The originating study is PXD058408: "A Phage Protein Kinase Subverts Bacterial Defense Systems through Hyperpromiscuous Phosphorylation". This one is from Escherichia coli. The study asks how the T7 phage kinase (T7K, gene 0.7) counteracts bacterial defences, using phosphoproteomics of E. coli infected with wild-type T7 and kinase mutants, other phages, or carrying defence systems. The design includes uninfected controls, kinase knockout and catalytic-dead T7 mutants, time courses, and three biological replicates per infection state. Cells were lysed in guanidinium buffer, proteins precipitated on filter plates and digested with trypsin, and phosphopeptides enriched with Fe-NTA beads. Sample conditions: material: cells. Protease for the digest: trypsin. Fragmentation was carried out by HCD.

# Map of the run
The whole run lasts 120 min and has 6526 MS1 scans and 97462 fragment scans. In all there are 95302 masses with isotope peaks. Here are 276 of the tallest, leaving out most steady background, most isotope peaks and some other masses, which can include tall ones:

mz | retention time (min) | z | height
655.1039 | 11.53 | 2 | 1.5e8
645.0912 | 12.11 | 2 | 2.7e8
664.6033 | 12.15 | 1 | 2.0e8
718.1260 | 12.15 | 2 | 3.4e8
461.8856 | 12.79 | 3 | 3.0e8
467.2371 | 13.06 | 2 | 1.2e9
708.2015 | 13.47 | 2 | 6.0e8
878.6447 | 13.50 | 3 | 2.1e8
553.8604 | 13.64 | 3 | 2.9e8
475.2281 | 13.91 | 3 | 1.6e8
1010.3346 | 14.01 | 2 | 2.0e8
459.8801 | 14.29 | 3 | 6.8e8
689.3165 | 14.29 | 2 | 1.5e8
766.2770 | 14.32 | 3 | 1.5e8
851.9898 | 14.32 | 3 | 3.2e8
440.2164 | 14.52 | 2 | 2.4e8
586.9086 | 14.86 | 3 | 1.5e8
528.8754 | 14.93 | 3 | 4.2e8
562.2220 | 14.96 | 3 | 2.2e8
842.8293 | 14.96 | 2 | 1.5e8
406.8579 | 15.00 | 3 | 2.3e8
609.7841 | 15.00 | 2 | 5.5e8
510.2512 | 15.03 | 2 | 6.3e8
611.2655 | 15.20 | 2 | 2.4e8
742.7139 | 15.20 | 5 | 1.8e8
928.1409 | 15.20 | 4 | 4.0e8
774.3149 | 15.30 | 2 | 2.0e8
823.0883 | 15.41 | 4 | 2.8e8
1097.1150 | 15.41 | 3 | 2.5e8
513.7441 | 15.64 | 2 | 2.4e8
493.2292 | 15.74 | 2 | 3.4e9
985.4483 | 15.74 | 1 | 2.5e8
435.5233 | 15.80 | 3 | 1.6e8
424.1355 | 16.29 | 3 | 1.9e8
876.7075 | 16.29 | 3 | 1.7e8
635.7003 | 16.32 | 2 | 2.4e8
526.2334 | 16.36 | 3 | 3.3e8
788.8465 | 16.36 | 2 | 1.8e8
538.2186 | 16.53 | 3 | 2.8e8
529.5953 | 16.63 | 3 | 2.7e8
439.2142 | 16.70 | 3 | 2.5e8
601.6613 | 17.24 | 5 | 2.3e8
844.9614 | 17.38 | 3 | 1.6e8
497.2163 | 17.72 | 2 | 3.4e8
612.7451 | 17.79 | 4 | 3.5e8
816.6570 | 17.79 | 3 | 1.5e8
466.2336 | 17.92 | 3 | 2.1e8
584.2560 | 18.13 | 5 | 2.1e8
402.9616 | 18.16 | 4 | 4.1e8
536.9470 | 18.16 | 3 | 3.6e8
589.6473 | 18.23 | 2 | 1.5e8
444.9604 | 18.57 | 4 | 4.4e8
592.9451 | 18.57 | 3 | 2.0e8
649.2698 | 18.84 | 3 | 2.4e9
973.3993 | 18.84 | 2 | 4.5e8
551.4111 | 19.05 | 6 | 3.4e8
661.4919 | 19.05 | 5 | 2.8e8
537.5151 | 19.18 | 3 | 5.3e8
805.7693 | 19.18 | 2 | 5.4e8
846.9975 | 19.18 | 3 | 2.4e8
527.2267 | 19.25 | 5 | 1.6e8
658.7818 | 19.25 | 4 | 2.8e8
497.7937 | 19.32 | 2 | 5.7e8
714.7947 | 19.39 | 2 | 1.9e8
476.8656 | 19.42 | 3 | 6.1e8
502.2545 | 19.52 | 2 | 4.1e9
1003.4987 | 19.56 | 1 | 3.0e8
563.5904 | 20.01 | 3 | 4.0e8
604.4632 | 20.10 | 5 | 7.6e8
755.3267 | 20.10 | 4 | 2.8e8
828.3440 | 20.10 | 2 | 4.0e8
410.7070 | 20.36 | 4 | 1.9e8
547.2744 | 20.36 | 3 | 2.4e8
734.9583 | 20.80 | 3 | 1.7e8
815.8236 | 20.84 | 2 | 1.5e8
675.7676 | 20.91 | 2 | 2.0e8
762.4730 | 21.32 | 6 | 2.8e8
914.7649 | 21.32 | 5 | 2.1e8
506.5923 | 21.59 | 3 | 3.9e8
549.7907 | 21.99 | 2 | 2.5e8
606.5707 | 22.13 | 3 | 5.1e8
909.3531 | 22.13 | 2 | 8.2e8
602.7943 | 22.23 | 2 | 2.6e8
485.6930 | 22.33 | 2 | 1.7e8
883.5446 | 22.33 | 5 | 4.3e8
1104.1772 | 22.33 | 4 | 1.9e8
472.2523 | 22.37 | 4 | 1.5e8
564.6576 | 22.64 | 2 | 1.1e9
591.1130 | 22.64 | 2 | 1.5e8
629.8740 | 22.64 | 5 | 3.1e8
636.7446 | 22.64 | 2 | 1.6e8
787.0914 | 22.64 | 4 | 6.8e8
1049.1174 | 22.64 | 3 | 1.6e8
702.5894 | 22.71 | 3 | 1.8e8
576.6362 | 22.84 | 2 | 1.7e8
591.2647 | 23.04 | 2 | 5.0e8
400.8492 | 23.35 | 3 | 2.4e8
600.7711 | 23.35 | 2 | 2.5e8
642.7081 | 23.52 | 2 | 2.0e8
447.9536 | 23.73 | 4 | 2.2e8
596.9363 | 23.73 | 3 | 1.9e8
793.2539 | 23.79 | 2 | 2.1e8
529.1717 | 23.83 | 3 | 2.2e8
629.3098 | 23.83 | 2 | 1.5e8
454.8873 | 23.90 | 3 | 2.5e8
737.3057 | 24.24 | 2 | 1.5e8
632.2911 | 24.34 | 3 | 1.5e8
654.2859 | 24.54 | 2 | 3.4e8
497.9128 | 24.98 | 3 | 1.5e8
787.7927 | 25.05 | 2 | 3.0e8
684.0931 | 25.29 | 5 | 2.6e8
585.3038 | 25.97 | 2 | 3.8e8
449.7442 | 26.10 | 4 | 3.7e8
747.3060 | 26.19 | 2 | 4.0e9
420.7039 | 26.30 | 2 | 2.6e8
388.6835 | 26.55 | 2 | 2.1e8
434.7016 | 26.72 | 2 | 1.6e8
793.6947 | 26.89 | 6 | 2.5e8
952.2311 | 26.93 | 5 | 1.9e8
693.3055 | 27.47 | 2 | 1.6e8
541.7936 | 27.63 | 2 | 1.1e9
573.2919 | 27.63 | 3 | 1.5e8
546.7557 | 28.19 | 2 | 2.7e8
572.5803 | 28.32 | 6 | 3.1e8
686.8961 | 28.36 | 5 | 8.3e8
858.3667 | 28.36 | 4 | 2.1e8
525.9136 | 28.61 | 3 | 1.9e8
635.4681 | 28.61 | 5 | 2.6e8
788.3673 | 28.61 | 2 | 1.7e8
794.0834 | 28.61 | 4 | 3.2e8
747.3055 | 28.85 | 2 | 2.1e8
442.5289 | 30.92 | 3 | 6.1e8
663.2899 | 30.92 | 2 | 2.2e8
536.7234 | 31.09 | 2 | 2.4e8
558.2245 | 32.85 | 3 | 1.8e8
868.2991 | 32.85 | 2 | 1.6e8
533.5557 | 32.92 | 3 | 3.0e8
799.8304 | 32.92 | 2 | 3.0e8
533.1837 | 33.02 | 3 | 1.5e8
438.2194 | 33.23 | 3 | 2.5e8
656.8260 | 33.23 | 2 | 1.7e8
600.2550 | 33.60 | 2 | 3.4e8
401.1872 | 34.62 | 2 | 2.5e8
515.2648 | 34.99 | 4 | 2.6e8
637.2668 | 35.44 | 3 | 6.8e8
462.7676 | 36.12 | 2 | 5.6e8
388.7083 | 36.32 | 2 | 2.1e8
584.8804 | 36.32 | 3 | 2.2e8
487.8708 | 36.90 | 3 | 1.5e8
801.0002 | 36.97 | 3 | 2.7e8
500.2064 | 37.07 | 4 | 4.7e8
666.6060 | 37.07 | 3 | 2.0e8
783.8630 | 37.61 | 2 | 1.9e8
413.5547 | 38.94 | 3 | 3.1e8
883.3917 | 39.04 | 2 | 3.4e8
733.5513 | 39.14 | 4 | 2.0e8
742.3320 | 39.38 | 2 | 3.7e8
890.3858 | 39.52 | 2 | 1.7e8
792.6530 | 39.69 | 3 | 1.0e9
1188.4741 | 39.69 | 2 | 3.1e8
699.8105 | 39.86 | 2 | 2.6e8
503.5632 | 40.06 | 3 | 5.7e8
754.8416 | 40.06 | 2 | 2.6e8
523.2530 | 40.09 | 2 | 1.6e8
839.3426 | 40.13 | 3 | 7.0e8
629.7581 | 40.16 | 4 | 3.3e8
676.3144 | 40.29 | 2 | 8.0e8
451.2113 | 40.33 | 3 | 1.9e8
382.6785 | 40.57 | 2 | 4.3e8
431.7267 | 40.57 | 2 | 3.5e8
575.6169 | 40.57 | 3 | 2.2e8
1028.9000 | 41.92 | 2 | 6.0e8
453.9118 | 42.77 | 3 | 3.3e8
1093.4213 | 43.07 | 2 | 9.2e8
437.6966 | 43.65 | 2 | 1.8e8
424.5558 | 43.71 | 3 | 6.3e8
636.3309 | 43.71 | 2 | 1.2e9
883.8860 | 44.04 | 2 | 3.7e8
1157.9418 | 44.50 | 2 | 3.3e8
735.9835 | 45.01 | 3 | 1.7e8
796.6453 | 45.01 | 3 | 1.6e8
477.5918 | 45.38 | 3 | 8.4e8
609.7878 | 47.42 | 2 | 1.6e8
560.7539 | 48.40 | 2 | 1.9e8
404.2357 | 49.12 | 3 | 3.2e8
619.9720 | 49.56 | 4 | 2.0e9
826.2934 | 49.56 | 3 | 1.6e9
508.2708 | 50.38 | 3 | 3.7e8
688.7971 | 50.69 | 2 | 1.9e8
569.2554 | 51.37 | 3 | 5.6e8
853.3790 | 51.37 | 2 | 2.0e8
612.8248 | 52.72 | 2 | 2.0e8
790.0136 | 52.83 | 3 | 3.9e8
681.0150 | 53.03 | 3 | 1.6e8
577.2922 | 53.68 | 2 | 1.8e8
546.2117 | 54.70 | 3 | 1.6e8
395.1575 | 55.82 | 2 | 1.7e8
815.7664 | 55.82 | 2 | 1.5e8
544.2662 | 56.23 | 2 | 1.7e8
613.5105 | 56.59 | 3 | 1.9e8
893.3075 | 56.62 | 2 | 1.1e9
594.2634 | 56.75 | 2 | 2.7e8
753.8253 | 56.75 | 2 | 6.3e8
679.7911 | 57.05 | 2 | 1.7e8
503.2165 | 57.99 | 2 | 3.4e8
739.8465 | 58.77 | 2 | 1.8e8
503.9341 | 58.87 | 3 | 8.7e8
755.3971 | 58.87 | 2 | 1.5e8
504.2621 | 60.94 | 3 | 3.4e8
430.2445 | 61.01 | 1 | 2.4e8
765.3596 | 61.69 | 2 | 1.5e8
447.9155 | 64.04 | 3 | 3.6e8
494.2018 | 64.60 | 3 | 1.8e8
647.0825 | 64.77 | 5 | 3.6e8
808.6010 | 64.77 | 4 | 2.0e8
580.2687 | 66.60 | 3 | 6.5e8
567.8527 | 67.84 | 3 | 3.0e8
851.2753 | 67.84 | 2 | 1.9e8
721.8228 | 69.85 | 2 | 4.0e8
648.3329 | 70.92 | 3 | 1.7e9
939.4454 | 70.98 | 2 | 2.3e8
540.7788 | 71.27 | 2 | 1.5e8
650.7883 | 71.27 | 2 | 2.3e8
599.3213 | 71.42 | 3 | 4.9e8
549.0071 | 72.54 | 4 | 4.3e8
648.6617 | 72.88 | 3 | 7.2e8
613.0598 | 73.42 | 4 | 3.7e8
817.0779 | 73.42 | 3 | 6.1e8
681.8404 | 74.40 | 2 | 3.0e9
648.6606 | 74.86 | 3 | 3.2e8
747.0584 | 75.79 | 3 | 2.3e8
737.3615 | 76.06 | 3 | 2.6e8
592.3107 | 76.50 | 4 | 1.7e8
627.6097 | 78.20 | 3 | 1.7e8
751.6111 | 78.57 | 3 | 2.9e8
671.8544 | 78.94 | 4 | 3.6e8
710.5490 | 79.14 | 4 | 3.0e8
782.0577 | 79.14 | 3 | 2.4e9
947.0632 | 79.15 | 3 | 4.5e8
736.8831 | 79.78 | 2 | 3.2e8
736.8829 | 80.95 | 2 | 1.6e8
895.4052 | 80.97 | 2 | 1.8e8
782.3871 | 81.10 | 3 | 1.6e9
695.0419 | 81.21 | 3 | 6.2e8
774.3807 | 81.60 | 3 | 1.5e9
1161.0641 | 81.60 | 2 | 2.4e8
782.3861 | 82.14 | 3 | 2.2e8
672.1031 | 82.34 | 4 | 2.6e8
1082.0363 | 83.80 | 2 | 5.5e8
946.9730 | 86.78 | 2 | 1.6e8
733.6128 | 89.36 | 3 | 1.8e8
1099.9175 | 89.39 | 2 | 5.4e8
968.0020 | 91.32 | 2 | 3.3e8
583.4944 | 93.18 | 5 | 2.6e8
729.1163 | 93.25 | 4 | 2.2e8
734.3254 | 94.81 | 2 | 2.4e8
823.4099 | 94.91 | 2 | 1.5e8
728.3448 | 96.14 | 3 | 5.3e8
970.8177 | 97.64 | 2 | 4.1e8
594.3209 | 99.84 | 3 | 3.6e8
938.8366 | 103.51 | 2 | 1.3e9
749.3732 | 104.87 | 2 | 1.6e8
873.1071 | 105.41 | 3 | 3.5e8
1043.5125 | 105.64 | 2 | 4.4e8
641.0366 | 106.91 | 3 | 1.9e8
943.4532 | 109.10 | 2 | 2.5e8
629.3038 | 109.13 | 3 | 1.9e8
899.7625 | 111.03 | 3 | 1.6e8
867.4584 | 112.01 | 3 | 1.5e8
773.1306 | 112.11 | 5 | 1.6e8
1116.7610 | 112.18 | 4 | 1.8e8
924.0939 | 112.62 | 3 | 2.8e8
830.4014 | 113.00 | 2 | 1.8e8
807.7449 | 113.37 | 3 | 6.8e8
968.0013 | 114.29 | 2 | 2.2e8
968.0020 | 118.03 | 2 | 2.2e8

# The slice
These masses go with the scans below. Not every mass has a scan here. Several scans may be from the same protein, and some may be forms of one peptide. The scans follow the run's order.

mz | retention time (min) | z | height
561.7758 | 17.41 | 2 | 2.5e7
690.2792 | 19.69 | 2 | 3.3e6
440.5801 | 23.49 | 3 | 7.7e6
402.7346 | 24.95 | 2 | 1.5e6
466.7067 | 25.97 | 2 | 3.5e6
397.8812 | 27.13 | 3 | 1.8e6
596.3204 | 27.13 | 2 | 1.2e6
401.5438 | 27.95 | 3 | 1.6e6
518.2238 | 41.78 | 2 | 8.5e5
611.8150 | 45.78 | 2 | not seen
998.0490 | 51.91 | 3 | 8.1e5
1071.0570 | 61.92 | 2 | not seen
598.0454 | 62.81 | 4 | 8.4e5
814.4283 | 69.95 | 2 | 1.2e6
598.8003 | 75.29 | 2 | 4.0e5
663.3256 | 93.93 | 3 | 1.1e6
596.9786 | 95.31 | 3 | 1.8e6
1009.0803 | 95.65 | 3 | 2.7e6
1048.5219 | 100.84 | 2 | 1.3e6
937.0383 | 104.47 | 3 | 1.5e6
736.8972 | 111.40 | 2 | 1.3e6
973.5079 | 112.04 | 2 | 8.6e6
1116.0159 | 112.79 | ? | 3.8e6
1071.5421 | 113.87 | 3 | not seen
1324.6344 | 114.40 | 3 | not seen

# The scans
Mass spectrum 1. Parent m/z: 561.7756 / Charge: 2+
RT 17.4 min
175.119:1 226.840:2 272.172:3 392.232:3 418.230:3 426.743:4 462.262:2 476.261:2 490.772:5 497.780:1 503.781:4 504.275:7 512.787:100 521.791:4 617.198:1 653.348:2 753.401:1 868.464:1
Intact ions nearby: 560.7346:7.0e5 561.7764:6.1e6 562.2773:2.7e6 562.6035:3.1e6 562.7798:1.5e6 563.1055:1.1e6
Peak labels: no assignments
Candidates, best first: not identified

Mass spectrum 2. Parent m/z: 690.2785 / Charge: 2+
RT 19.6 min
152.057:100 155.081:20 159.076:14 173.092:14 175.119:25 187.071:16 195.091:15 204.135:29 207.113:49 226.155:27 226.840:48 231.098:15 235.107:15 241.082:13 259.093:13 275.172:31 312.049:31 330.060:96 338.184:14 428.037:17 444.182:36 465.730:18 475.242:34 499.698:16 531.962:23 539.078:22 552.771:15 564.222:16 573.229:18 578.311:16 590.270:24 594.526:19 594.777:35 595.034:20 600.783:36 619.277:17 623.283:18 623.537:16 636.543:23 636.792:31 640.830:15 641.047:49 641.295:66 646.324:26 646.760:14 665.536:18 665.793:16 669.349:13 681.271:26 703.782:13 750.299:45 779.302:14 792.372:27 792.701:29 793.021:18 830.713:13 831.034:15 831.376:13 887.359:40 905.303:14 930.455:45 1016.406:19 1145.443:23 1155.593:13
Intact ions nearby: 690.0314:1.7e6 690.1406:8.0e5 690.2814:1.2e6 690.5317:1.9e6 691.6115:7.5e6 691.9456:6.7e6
Peak labels: y1 = 175.119 | a2 = 207.113 | b2 = 235.107 | y2 = 338.184 | y6 2+ = 444.182 | y3 = 475.242 | y7-H2O 2+ = 499.698 | y8-H2O 2+ = 564.222 | y8 2+ = 573.229 | y4 = 590.270 | y9 2+ = 646.760 | p-H2O 2+ = 681.271 | y5 = 750.299 | y6 = 887.359 | b7 = 905.303 | y7 = 1016.406 | y8 = 1145.443
Candidates, best first:
- SFEEHC(+57.02)DHYR - 0.99
From: N-acetylneuraminate lyase (nanA, P0A6L5)

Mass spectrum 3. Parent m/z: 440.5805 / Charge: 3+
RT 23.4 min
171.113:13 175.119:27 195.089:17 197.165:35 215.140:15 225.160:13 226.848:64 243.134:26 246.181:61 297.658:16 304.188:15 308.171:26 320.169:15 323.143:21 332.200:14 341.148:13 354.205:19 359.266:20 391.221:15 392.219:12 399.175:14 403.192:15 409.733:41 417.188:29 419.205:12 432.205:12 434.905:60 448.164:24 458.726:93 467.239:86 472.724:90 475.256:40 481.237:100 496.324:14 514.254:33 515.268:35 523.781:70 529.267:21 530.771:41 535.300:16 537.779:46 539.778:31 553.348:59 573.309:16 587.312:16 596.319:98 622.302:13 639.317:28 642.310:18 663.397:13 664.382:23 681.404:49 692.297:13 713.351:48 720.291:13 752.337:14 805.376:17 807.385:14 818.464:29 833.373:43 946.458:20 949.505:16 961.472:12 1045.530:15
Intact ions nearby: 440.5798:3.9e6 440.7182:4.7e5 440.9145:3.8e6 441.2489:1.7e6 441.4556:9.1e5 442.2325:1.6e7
Peak labels: int. GH = 195.089 | int. LE-CO = 215.140 | b2-NH3 = 225.160 | int. LE = 243.134 | y2 = 246.181 | int. GHL = 308.171 | b5 2+ = 320.169 | b3-NH3 = 354.205 | y3 = 359.266 | y7 2+ = 409.733 | p-NH3 3+ = 434.905 | b8-NH3 2+ = 472.724 | y8 2+ = 475.256 | b8 2+ = 481.237 | y4 = 496.324 | b9-NH3 2+ = 529.267 | y9-H2O 2+ = 530.771 | b9 2+ = 537.779 | y9 2+ = 539.778 | y5 = 553.348 | b10 2+ = 587.312 | y10 2+ = 596.319 | b5-NH3 = 622.302 | y6-NH3 = 664.382 | y6 = 681.404 | b7-NH3 = 807.385 | y7 = 818.464 | y8 = 949.505 | b8 = 961.472
Candidates, best first:
- KLEMHQGHLVK - 0.99
From: ATP-dependent protease subunit HslV (hslV, P0A7C0)

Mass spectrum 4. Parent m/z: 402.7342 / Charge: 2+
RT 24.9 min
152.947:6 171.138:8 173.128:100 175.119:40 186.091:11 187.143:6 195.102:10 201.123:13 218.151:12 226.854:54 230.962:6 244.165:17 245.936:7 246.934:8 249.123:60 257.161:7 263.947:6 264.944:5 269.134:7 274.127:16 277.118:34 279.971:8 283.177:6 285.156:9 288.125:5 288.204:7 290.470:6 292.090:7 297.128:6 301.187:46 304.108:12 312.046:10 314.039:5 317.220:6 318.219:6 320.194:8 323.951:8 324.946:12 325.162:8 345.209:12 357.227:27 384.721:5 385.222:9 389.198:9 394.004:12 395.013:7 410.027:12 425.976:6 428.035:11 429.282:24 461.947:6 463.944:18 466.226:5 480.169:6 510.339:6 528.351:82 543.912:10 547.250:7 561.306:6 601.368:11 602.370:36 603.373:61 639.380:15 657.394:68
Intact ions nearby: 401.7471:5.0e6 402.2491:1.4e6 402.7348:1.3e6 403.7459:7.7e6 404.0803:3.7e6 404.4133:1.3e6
Peak labels: y2 = 244.165 | a2 = 249.123 | b2 = 277.118 | y3-H2O = 283.177 | y3 = 301.187 | y6-H2O 2+ = 320.194 | y4 = 429.282 | y5 = 528.351 | b5 = 561.306 | y6-H2O = 639.380 | y6 = 657.394
Candidates, best first:
- FEVKGPK - 0.99
From: Large ribosomal subunit protein bL27 (rpmA, P0A7M0)

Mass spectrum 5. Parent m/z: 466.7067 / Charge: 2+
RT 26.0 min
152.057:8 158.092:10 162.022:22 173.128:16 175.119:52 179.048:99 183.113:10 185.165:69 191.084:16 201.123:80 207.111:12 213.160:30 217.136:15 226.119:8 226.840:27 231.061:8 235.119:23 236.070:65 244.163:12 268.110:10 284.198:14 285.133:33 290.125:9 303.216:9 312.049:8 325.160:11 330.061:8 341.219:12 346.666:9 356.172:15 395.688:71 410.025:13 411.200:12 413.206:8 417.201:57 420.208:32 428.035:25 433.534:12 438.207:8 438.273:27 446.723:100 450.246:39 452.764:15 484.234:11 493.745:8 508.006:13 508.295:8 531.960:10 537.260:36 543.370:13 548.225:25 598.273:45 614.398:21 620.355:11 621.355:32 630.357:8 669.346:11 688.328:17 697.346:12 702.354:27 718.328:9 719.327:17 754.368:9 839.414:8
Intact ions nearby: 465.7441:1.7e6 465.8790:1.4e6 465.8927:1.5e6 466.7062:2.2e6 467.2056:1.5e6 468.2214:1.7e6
Peak labels: y1 = 179.048 | y2 = 236.070 | b2 = 285.133 | b3 = 356.172 | b5 = 484.234 | b6 = 598.273 | a7 = 669.346 | b7 = 697.346 | b8 = 754.368
Candidates, best first:
- FHAGANVGC(+57.02) - 0.99
From: Large ribosomal subunit protein bL27 (rpmA, P0A7M0)

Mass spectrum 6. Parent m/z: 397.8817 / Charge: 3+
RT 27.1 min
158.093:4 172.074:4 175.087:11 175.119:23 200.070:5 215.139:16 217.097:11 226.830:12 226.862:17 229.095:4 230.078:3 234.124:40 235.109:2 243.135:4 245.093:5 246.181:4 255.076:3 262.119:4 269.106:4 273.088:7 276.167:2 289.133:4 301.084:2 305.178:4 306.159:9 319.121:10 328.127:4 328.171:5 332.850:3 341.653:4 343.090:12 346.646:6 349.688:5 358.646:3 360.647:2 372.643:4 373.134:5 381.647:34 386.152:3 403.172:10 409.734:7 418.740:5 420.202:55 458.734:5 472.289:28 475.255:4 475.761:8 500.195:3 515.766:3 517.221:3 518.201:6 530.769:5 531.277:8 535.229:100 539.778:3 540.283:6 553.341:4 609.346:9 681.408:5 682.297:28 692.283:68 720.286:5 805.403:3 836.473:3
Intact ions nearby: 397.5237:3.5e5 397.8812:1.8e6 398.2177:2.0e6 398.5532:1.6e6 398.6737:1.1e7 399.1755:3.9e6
Relative to scan 3, the neutral mass is about 128.10 Da lighter. Shared peaks include scan 3's y2, y5, y6, y7 2+, y8 2+ and y9 2+.
Peak labels: a2 = 215.139 | b2 = 243.135 | y2 = 246.181 | y7 2+ = 409.734 | y8 2+ = 475.255 | y9-H2O 2+ = 530.769 | y9 2+ = 539.778 | y5 = 553.341 | y6 = 681.408
Candidates, best first:
- LEMHQGHLVK - 0.90
From: ATP-dependent protease subunit HslV (hslV, P0A7C0)

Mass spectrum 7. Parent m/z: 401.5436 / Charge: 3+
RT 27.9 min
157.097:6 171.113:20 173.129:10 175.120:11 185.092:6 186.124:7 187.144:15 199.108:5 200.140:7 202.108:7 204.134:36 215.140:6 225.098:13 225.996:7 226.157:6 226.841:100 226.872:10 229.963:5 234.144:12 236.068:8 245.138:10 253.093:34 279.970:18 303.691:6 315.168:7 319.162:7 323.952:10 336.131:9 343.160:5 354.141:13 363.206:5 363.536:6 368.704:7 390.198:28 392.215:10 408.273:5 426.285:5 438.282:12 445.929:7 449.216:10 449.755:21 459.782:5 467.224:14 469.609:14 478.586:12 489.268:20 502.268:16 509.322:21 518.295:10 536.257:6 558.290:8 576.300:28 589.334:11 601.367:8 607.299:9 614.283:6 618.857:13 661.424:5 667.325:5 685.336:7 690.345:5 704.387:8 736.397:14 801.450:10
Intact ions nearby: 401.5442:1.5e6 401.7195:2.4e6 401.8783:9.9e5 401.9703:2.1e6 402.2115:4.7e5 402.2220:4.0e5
Peak labels: y2-H2O = 186.124 | y2 = 204.134 | a2 = 225.098 | b2 = 253.093 | int. KAD = 315.168 | y3 = 319.162 | b3-H2O = 336.131 | b3 = 354.141 | y7 2+ = 368.704 | y4 = 390.198 | b4-H2O = 449.216 | b4 = 467.224 | y5 = 518.295 | y6 = 589.334 | b6-H2O = 667.325 | b6 = 685.336 | y7 = 736.397
Candidates, best first:
- DHTLFAKADGK - 0.99
From: Large ribosomal subunit protein bL27 (rpmA, P0A7M0)

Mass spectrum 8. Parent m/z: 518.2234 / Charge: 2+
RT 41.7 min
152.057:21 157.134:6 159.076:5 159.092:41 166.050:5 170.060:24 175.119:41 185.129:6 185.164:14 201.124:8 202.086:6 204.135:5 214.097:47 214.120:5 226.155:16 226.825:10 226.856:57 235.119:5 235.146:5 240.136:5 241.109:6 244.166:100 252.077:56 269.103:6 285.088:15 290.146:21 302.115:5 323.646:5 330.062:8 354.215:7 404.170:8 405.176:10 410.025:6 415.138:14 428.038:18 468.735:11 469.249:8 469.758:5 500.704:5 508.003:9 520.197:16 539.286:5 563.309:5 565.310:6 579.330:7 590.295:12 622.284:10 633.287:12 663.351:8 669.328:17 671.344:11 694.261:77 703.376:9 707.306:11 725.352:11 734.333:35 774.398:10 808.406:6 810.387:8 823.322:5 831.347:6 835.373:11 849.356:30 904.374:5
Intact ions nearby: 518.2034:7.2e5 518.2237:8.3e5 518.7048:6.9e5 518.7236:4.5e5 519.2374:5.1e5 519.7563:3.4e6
Peak labels: imm(W) = 159.092 | y1 = 175.119 | y2 = 290.146 | b2 = 302.115 | y3 = 405.176 | y4 = 520.197 | y5 = 633.287 | y6 = 734.333 | y7-H2O = 831.347 | y7 = 849.356
Candidates, best first:
- WDTLDDDR - 0.99
From: Dihydroxy-acid dehydratase (ilvD, Q8XAV1)

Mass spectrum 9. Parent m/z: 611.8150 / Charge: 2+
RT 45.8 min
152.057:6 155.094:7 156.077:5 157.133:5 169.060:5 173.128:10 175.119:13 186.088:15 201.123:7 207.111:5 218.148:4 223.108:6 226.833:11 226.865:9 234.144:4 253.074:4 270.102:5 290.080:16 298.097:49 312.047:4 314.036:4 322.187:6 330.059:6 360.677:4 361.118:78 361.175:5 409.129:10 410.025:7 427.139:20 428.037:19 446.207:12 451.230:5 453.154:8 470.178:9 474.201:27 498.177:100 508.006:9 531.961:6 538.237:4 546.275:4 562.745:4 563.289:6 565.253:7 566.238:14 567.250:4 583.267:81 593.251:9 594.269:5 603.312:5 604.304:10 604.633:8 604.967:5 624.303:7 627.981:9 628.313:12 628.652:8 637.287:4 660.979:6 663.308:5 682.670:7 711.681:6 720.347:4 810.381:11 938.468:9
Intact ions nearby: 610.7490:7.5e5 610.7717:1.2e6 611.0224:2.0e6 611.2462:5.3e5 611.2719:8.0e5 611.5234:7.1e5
Peak labels: b2-NH3 = 169.060 | b2 = 186.088 | y2 = 234.144 | p-NH3 2+ = 603.312 | y5 = 624.303 | y6 = 810.381 | y7 = 938.468
Candidates, best first:
- GQVKWFNESK - 0.90
From: Cold shock-like protein CspC (cspC, P0A9Y8)

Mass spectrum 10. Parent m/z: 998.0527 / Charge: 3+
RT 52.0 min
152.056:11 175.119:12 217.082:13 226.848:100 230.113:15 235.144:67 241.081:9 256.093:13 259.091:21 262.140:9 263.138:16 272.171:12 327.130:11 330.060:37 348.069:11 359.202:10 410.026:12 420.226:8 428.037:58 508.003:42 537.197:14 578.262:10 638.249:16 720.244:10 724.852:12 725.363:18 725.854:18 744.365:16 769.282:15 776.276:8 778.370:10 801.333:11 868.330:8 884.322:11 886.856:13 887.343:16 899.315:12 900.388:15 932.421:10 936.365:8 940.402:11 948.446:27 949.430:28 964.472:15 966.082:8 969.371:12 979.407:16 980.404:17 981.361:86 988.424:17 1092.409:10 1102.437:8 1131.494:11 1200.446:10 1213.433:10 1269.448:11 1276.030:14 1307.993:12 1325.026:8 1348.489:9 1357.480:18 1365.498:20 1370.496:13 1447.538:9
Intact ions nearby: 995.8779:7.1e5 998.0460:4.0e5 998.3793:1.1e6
Peak labels: a2 = 235.144 | y2 = 262.140 | b2 = 263.138 | y4 = 537.197 | y5 = 638.249 | y6 = 769.282 | y7 = 884.322 | y8 = 981.361 | y9-NH3 = 1092.409 | b10-H2O = 1200.446 | y10 = 1269.448 | y21 2+ = 1307.993 | b22-NH3 2+ = 1357.480 | y22 2+ = 1365.498 | y11 = 1370.496
Candidates, best first:
- VYDTDDEENHQEFTC(+57.02)QPDMTC(+57.02)DDK - 0.90
From: Nitrate/nitrite sensor protein NarX (narX, P0AFA3)

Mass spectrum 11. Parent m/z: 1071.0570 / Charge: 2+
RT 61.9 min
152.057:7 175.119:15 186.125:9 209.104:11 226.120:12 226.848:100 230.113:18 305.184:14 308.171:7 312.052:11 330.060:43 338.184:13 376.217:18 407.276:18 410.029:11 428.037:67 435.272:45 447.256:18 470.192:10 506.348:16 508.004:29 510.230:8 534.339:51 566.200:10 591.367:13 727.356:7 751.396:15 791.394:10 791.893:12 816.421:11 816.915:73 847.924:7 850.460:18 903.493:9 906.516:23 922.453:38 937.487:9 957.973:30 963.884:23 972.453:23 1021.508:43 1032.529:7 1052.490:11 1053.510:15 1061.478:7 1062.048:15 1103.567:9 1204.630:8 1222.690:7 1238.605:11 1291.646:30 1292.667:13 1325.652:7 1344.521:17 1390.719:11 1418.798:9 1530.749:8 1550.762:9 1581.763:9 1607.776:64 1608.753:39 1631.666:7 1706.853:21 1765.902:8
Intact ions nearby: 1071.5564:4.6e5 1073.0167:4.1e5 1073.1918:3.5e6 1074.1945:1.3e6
Peak labels: int. AH = 209.104 | int. AAS = 230.113 | y3 = 305.184 | int. AHV = 308.171 | y4 = 376.217 | a4 = 407.276 | b4 = 435.272 | y5 = 447.256 | a5 = 506.348 | b5 = 534.339 | b6 = 591.367 | b14 2+ = 727.356 | b7 = 751.396 | b15 2+ = 791.394 | b15 2+ 13C = 791.893 | b16 2+ = 847.924 | b8 = 850.460 | y9 = 903.493 | y18 2+ = 922.453 | b9 = 937.487 | y19 2+ = 957.973 | y10 = 1032.529 | p-H2O 2+ = 1062.048 | y11 = 1103.567 | y12 = 1204.630 | b12 = 1238.605 | y13 = 1291.646 | b13 = 1325.652 | y14 = 1390.719 | y15 = 1550.762 | b15 = 1581.763 | y16 = 1607.776 | y17 = 1706.853 | b17 = 1765.902
Candidates, best first:
- LIAHVGC(+57.02)VSTAESQQLAASAK - 0.99
From: N-acetylneuraminate lyase (nanA, P0A6L5)

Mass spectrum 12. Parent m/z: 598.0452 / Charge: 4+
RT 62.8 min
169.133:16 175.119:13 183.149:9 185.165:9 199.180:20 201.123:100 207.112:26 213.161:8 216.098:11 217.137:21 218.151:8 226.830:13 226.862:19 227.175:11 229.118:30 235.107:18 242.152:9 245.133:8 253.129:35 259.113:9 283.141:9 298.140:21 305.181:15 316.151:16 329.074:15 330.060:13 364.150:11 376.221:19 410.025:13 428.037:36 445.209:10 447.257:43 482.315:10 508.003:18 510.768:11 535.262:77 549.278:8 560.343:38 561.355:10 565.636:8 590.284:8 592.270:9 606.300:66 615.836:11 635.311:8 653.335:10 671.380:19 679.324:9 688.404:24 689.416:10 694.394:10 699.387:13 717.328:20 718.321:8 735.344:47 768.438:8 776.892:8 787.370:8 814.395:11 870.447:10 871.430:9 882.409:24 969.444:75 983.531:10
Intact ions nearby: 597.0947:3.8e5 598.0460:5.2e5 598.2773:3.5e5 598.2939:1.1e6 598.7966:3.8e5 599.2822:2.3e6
Peak labels: a2 = 199.180 | y2-NH3 = 201.123 | y2 = 218.151 | b2 = 227.175 | y3 = 305.181 | y4 = 376.221 | y5 = 447.257 | y6 = 560.343 | y7-NH3 = 671.380 | b11 2+ = 679.324 | y7 = 688.404 | y17-NH3 2+ = 969.444
Candidates, best first:
- LIAHVGC(+305.07)VSTAESQQLAASAK - 0.35
- something unlisted - 0.65
From: N-acetylneuraminate lyase (nanA, P0A6L5), if the peptide is right

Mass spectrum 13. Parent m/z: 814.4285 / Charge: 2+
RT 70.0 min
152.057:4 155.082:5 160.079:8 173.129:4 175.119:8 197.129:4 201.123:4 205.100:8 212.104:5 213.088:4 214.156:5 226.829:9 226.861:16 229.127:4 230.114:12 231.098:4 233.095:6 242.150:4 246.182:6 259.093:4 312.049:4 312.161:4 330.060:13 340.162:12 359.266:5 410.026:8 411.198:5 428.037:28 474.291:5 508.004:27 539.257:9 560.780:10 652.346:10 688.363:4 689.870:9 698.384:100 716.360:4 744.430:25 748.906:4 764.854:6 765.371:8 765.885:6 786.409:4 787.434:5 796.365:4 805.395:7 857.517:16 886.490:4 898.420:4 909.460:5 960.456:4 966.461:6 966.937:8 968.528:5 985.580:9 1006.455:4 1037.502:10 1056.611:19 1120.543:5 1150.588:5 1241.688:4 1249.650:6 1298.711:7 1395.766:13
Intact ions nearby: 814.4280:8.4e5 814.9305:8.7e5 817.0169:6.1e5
Peak labels: int. PG = 155.082 | a2 = 205.100 | int. PGG = 212.104 | int. QI-CO = 214.156 | b2 = 233.095 | int. QI = 242.150 | y2 = 246.182 | int. PGGQ = 340.162 | y3 = 359.266 | int. PGGQA = 411.198 | y4 = 474.291 | int. PGGQAQ = 539.257 | y14-NH3 2+ = 689.870 | y14 2+ = 698.384 | y7 = 744.430 | y15 2+ = 748.906 | y8 = 857.517 | y9-NH3 = 968.528 | y9 = 985.580 | b11-H2O = 1037.502 | y10 = 1056.611 | y12 = 1241.688 | y13 = 1298.711 | y14 = 1395.766
Candidates, best first:
- MTPGGQAQIGNVDLVK - 0.99
From: N-acetylglucosamine repressor (nagC, P0AF22)

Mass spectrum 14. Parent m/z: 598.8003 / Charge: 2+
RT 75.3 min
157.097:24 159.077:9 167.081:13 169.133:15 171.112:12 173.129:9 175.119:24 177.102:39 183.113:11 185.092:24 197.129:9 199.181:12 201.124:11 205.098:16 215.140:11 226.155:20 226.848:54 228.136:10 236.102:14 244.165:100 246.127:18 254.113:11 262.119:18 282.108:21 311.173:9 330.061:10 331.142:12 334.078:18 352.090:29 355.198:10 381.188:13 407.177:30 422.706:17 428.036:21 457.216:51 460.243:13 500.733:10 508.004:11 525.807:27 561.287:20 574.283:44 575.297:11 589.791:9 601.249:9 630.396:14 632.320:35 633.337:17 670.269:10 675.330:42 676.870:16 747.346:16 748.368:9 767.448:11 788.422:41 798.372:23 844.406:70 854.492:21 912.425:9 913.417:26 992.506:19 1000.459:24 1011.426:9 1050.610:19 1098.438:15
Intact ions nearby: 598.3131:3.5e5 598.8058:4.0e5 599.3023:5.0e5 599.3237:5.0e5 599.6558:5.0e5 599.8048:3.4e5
Peak labels: a2 = 177.102 | b2 = 205.098 | b3 = 262.119 | y11-H2O 2+ = 561.287 | y6 = 574.283 | p-H2O 2+ = 589.791 | y7 = 675.330 | y8 = 788.422 | y10 = 992.506
Candidates, best first:
- GFGFITPADGSK - 0.90
From: Cold shock-like protein CspC (cspC, P0A9Y8)
Likely co-fragmented peptide: GIC(+57.02)LSAGSPVSHSALIAR/3 at m/z 599.32, with b2 = 171.112 | y1 = 175.119 | b3 = 331.142 | y6 = 630.396 | y7 = 767.448 | y10 = 1050.610

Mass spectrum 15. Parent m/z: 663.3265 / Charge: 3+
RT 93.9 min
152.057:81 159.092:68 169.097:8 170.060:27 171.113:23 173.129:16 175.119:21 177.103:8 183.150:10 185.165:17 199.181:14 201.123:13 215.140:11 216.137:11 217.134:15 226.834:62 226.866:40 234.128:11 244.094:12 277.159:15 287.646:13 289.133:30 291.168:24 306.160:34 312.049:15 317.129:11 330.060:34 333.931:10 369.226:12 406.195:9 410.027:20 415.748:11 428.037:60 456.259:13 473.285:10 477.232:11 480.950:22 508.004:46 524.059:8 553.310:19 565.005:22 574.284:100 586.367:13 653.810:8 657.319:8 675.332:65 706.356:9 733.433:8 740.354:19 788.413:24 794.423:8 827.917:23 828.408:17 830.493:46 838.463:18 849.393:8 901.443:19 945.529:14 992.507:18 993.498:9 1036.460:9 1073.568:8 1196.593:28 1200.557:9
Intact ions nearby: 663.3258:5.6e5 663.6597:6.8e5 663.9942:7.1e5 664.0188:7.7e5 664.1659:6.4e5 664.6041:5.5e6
Against scan 14, the neutral mass is about 791.37 Da heavier. Recurring here: scan 14's y6, y7, y8 and y10.
Peak labels: imm(W) = 159.092 | y2-H2O = 216.137 | int. ADG = 244.094 | y6 2+ = 287.646 | y3 = 291.168 | a2 = 306.160 | y4 = 406.195 | y5 = 477.232 | y6 = 574.284 | b11 2+ = 657.319 | y7 = 675.332 | y14 2+ = 706.356 | y8 = 788.413 | y16 2+ = 827.917 | b7 = 849.393 | y17 2+ = 901.443 | y10 = 992.507 | b9-NH3 = 1036.460 | y12 = 1196.593 | b10 = 1200.557
Candidates, best first:
- WFNESKGFGFITPADGSK - 0.99
From: Cold shock-like protein CspC (cspC, P0A9Y8)

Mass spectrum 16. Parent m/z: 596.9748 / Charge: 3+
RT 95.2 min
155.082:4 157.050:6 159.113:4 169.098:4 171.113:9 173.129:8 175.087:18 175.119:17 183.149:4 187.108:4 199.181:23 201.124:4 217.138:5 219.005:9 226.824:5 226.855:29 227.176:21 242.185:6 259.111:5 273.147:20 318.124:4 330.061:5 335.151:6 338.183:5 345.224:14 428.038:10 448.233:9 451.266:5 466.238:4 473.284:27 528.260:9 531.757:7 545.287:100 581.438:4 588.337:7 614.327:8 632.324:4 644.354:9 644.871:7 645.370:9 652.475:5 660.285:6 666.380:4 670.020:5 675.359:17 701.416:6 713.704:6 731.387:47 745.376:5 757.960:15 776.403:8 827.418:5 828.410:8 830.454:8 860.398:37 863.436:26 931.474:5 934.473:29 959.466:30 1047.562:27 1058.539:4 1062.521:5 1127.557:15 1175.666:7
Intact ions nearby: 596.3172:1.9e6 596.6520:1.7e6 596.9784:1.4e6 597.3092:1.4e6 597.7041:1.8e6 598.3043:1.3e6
Peak labels: int. VS-CO = 159.113 | int. VS-H2O = 169.098 | a2 = 173.129 | y1 = 175.119 | int. VS = 187.108 | b2 = 201.124 | y4 2+ = 273.147 | y2-NH3 = 318.124 | y2 = 335.151 | y3 = 448.233 | b4 = 451.266 | y4-NH3 = 528.260 | y4 = 545.287 | b5 = 614.327 | y5 = 644.354 | y6 = 731.387 | b6 = 745.376 | y7 = 830.454 | b7 = 860.398 | a8 = 931.474 | b8 = 959.466 | b9 = 1058.539 | b10-H2O = 1127.557
Candidates, best first:
- TVLHYMDVVSVPLC(+57.02)R - 0.99
From: N-acetylneuraminate lyase (nanA, P0A6L5)

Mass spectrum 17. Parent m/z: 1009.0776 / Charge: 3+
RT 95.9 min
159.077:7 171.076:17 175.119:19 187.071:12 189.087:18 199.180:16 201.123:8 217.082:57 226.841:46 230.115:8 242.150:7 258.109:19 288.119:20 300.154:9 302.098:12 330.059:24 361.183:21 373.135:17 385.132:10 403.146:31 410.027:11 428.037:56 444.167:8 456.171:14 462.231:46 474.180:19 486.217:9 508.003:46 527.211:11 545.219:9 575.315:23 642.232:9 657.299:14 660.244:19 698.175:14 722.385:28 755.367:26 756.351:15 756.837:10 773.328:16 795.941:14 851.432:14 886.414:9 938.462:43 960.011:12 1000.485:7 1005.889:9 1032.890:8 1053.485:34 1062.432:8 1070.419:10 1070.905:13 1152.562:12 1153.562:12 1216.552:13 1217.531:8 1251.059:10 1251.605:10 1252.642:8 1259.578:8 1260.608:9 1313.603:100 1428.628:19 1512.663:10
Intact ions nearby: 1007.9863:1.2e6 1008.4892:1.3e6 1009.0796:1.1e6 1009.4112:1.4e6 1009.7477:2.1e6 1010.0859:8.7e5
Peak labels: int. TG = 159.077 | y1 = 175.119 | int. DA = 187.071 | a2 = 189.087 | b2 = 217.082 | int. ADA = 258.109 | b3 = 288.119 | int. ADL = 300.154 | int. DAD = 302.098 | y3 = 361.183 | int. DADA = 373.135 | b4-H2O = 385.132 | b4 = 403.146 | b5-H2O = 456.171 | y4 = 462.231 | b5 = 474.180 | b6-H2O = 527.211 | b6 = 545.219 | y5 = 575.315 | b7-H2O = 642.232 | y11 2+ = 657.299 | b7 = 660.244 | y6 = 722.385 | b8 = 773.328 | y7 = 851.432 | b9 = 886.414 | y8 = 938.462 | y9 = 1053.485 | y16 2+ = 1070.419 | y10 = 1216.552 | y11 = 1313.603 | y12 = 1428.628
Candidates, best first:
- TDADAADLITSDC(+305.07)DPYDSEFITGER - 0.85
- something unlisted - 0.15
From: Isocitrate lyase (aceA, P0A9G6)

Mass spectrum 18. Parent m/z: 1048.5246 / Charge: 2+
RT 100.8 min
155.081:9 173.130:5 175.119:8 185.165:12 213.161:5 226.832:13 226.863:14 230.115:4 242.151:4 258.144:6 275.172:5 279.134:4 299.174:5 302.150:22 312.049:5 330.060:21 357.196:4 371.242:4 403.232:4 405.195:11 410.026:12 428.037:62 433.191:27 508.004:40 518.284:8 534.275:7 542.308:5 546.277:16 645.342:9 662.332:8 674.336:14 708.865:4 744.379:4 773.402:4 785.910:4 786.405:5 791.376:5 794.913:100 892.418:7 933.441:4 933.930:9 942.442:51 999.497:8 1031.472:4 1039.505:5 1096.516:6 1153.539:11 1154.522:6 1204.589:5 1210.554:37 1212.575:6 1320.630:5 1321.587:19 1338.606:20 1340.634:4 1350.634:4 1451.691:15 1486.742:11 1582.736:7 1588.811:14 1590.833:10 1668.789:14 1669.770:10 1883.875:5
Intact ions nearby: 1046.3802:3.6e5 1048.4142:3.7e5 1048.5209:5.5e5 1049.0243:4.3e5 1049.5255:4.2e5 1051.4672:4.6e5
Peak labels: a2 = 185.165 | b2 = 213.161 | y2-NH3 = 258.144 | y2 = 275.172 | int. IQG = 299.174 | int. PGF = 302.150 | y3 = 403.232 | int. PGFM = 433.191 | y4 = 534.275 | int. PGFMI = 546.277 | b6 = 645.342 | y5 = 662.332 | int. PGFMIQ = 674.336 | y6 = 791.376 | y7 = 892.418 | y17-H2O 2+ = 933.441 | y17-NH3 2+ = 933.930 | y17 2+ = 942.442 | y8 = 1039.505 | y9 = 1096.516 | y10 = 1153.539 | y11 = 1210.554 | y12-NH3 = 1321.587 | y12 = 1338.606 | y13 = 1451.691 | y14 = 1582.736 | y17 = 1883.875
Candidates, best first:
- VIPGFMIQGGGFTEQMQQK - 0.99
From: Peptidyl-prolyl cis-trans isomerase A (ppiA, P0AFL5)

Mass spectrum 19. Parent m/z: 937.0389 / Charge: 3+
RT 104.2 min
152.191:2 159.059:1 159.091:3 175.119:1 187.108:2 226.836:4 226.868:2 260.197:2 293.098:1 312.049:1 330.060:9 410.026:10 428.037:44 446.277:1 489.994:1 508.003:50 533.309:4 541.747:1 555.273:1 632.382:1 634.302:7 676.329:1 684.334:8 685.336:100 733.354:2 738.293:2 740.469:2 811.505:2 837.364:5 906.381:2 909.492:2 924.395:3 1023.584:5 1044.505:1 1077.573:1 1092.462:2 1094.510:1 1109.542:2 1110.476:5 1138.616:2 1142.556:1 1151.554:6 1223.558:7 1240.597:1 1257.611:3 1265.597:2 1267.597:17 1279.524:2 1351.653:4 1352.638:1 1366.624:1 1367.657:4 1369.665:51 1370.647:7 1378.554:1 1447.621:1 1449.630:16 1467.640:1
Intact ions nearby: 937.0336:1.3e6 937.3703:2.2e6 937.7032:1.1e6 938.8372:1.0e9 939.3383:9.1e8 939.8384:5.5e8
Peak labels: no assignments
Candidates, best first: none found

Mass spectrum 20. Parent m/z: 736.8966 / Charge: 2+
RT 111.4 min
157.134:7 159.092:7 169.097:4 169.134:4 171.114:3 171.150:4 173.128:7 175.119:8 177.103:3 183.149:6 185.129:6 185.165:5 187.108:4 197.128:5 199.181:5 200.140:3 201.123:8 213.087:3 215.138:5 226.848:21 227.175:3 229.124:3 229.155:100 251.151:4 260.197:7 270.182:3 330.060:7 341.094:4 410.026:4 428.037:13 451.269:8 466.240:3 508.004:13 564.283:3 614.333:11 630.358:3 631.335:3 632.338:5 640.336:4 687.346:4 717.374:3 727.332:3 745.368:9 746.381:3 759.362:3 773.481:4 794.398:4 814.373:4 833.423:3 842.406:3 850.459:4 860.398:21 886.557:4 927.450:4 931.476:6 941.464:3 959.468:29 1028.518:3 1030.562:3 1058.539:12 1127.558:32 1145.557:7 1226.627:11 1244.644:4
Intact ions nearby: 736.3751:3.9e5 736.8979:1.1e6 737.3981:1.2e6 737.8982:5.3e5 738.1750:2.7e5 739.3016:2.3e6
Relative to scan 16, the neutral mass is about 316.12 Da lighter. The peaks in common include that scan's b2, b4, b5, b6, b7, b8 and b9.
Peak labels: int. VS-H2O = 169.097 | int. VP-CO = 169.134 | a2 = 173.128 | int. VS = 187.108 | int. VP = 197.128 | b2 = 201.123 | y2 = 229.155 | int. LH = 251.151 | b4 = 451.269 | b10-H2O 2+ = 564.283 | b5 = 614.333 | a6 = 717.374 | b6 = 745.368 | b7 = 860.398 | a8 = 931.476 | b8-H2O = 941.464 | b8 = 959.468 | b9 = 1058.539 | b10-H2O = 1127.558 | b10 = 1145.557 | b11-H2O = 1226.627 | b11 = 1244.644
Candidates, best first:
- TVLHYMDVVSVPL - 0.99
From: N-acetylneuraminate lyase (nanA, P0A6L5)

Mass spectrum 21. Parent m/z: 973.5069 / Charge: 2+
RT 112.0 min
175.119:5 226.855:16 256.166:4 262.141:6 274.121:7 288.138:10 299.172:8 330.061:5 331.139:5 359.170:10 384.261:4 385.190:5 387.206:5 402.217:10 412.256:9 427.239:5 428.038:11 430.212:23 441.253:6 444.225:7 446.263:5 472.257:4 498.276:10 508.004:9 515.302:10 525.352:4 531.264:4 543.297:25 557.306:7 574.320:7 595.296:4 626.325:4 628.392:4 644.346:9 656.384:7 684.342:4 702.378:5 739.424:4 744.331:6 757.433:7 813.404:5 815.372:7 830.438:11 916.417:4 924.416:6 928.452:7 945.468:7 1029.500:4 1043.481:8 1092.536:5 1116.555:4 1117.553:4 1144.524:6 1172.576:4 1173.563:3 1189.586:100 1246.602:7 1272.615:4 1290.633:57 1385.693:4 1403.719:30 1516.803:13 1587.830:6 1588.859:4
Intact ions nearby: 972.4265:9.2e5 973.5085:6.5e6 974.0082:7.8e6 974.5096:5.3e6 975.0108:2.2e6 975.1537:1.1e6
Peak labels: int. AAL = 256.166 | y2 = 262.141 | int. MAA = 274.121 | b3 = 288.138 | int. MAAL = 387.206 | a5 = 402.217 | b5 = 430.212 | y4 = 446.263 | a6 = 515.302 | b6 = 543.297 | y5 = 574.320 | y10 2+ = 595.296 | b7 = 656.384 | y6 = 702.378 | b8-H2O = 739.424 | int. PFDQQQ = 744.331 | b8 = 757.433 | y7-NH3 = 813.404 | y7 = 830.438 | y8 = 945.468 | y9 = 1092.536 | y10 = 1189.586 | y11-H2O = 1272.615 | y11 = 1290.633 | y12 = 1403.719 | y13 = 1516.803 | y14 = 1587.830
Candidates, best first:
- GVMAALLTPFDQQQALDK - 0.99
From: N-acetylneuraminate lyase (nanA, P0A6L5)

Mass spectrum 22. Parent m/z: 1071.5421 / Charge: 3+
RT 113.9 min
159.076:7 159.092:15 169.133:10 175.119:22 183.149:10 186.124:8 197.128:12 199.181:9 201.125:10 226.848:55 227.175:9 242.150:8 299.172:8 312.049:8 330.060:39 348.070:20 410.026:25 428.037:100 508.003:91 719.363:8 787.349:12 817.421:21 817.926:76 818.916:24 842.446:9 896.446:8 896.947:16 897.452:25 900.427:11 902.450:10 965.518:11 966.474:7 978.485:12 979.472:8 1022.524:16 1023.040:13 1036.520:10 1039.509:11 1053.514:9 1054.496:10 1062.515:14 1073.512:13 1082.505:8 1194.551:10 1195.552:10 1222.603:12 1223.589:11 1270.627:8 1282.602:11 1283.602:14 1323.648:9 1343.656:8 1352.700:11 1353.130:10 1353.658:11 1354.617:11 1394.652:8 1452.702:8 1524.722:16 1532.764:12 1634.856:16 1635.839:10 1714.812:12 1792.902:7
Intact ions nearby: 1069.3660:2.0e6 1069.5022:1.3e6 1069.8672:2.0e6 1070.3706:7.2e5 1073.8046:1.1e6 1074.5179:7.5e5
Peak labels: y1 = 175.119 | y6 = 719.363 | y8 = 965.518 | y20 2+ = 1036.520 | y11 = 1222.603 | y12 = 1323.648 | y15 = 1524.722
Candidates, best first:
- LVQFNIQQGIDGLYVGGSTGEAFVQSLSER - 0.60
- something unlisted - 0.40
From: N-acetylneuraminate lyase (nanA, P0A6L5), if the peptide is right

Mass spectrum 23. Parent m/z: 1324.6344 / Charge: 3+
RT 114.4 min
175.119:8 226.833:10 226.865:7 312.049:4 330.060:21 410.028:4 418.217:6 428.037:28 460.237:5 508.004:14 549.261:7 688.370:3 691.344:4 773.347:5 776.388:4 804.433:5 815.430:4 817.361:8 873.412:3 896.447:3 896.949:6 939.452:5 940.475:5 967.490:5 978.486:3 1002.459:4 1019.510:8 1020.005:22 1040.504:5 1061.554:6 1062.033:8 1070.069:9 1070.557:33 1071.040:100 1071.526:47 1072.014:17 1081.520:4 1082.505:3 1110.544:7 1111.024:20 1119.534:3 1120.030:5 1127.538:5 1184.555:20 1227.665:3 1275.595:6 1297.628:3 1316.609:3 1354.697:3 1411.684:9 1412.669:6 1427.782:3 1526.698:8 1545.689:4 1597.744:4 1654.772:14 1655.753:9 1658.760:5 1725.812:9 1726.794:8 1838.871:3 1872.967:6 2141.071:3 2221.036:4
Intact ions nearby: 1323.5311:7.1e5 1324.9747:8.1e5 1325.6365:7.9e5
Peak labels: y1 = 175.119 | y3 = 418.217 | y4 = 549.261 | b6 = 691.344 | b13 2+ = 773.347 | y6 = 776.388 | b7 = 804.433 | y7 = 939.452 | b8 = 967.490 | b18-NH3 2+ = 1002.459 | y8 = 1040.504 | b9 = 1081.520 | y9 = 1127.538 | y10 = 1184.555 | y11 = 1297.628 | y13 = 1411.684 | y14 = 1526.698 | b13 = 1545.689 | y15 = 1597.744 | y16 = 1654.772 | b32 2+ = 1655.753 | b14 = 1658.760 | y17 = 1725.812 | y18 = 1838.871
Candidates, best first:
- EHPDLVLYNGYDEIFASGLLAGADGGIGSTYNIMGWR - 0.99
From: N-acetylneuraminate lyase (nanA, P0A6L5)

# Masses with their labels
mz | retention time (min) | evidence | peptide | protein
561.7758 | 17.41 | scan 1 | no label | -
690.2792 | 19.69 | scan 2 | SFEEHC(+57.02)DHYR | nanA
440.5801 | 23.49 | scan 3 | KLEMHQGHLVK | hslV
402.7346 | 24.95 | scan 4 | FEVKGPK | rpmA
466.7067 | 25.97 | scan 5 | FHAGANVGC(+57.02) | rpmA
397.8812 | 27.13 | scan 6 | LEMHQGHLVK | hslV
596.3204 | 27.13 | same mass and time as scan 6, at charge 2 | LEMHQGHLVK | hslV
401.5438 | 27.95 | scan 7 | DHTLFAKADGK | rpmA
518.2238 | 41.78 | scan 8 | WDTLDDDR | ilvD
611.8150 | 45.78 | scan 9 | GQVKWFNESK | cspC
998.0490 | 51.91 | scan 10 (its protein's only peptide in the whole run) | VYDTDDEENHQEFTC(+57.02)QPDMTC(+57.02)DDK | narX (rests on one peptide)
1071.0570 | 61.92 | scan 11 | LIAHVGC(+57.02)VSTAESQQLAASAK | nanA
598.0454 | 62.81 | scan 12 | LIAHVGC(+305.07)VSTAESQQLAASAK (only a guess) | nanA, if the peptide is right
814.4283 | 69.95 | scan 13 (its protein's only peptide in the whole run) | MTPGGQAQIGNVDLVK | nagC (rests on one peptide)
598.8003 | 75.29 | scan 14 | GFGFITPADGSK | cspC
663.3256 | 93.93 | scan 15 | WFNESKGFGFITPADGSK | cspC
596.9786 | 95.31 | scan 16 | TVLHYMDVVSVPLC(+57.02)R | nanA
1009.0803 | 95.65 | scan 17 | TDADAADLITSDC(+305.07)DPYDSEFITGER | aceA
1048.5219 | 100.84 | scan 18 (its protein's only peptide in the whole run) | VIPGFMIQGGGFTEQMQQK | ppiA (rests on one peptide)
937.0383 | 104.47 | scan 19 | no label | -
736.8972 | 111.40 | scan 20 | TVLHYMDVVSVPL | nanA
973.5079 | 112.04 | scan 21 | GVMAALLTPFDQQQALDK | nanA
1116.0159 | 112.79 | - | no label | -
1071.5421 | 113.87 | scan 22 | LVQFNIQQGIDGLYVGGSTGEAFVQSLSER (uncertain) | nanA, if the peptide is right
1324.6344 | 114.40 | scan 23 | EHPDLVLYNGYDEIFASGLLAGADGGIGSTYNIMGWR | nanA

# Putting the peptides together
- Scans 2, 11, 16, 20, 21 and 23: 6 peptides of N-acetylneuraminate lyase (nanA, P0A6L5). These scans cover residues 7-24, 76-96, 114-123, 180-216 and 257-271 of its 297 residues. Scans 12 and 22 may belong here too.
- Scans 3 and 6: 2 peptides of ATP-dependent protease subunit HslV (hslV, P0A7C0). These scans cover residues 64-74 of its 176 residues.
- Scans 4, 5 and 7: 3 peptides of Large ribosomal subunit protein bL27 (rpmA, P0A7M0). These scans cover residues 45-53, 56-66 and 69-75 of its 85 residues.
- Scans 9, 14 and 15: 3 peptides of Cold shock-like protein CspC (cspC, P0A9Y8). These scans cover residues 6-27 of its 69 residues.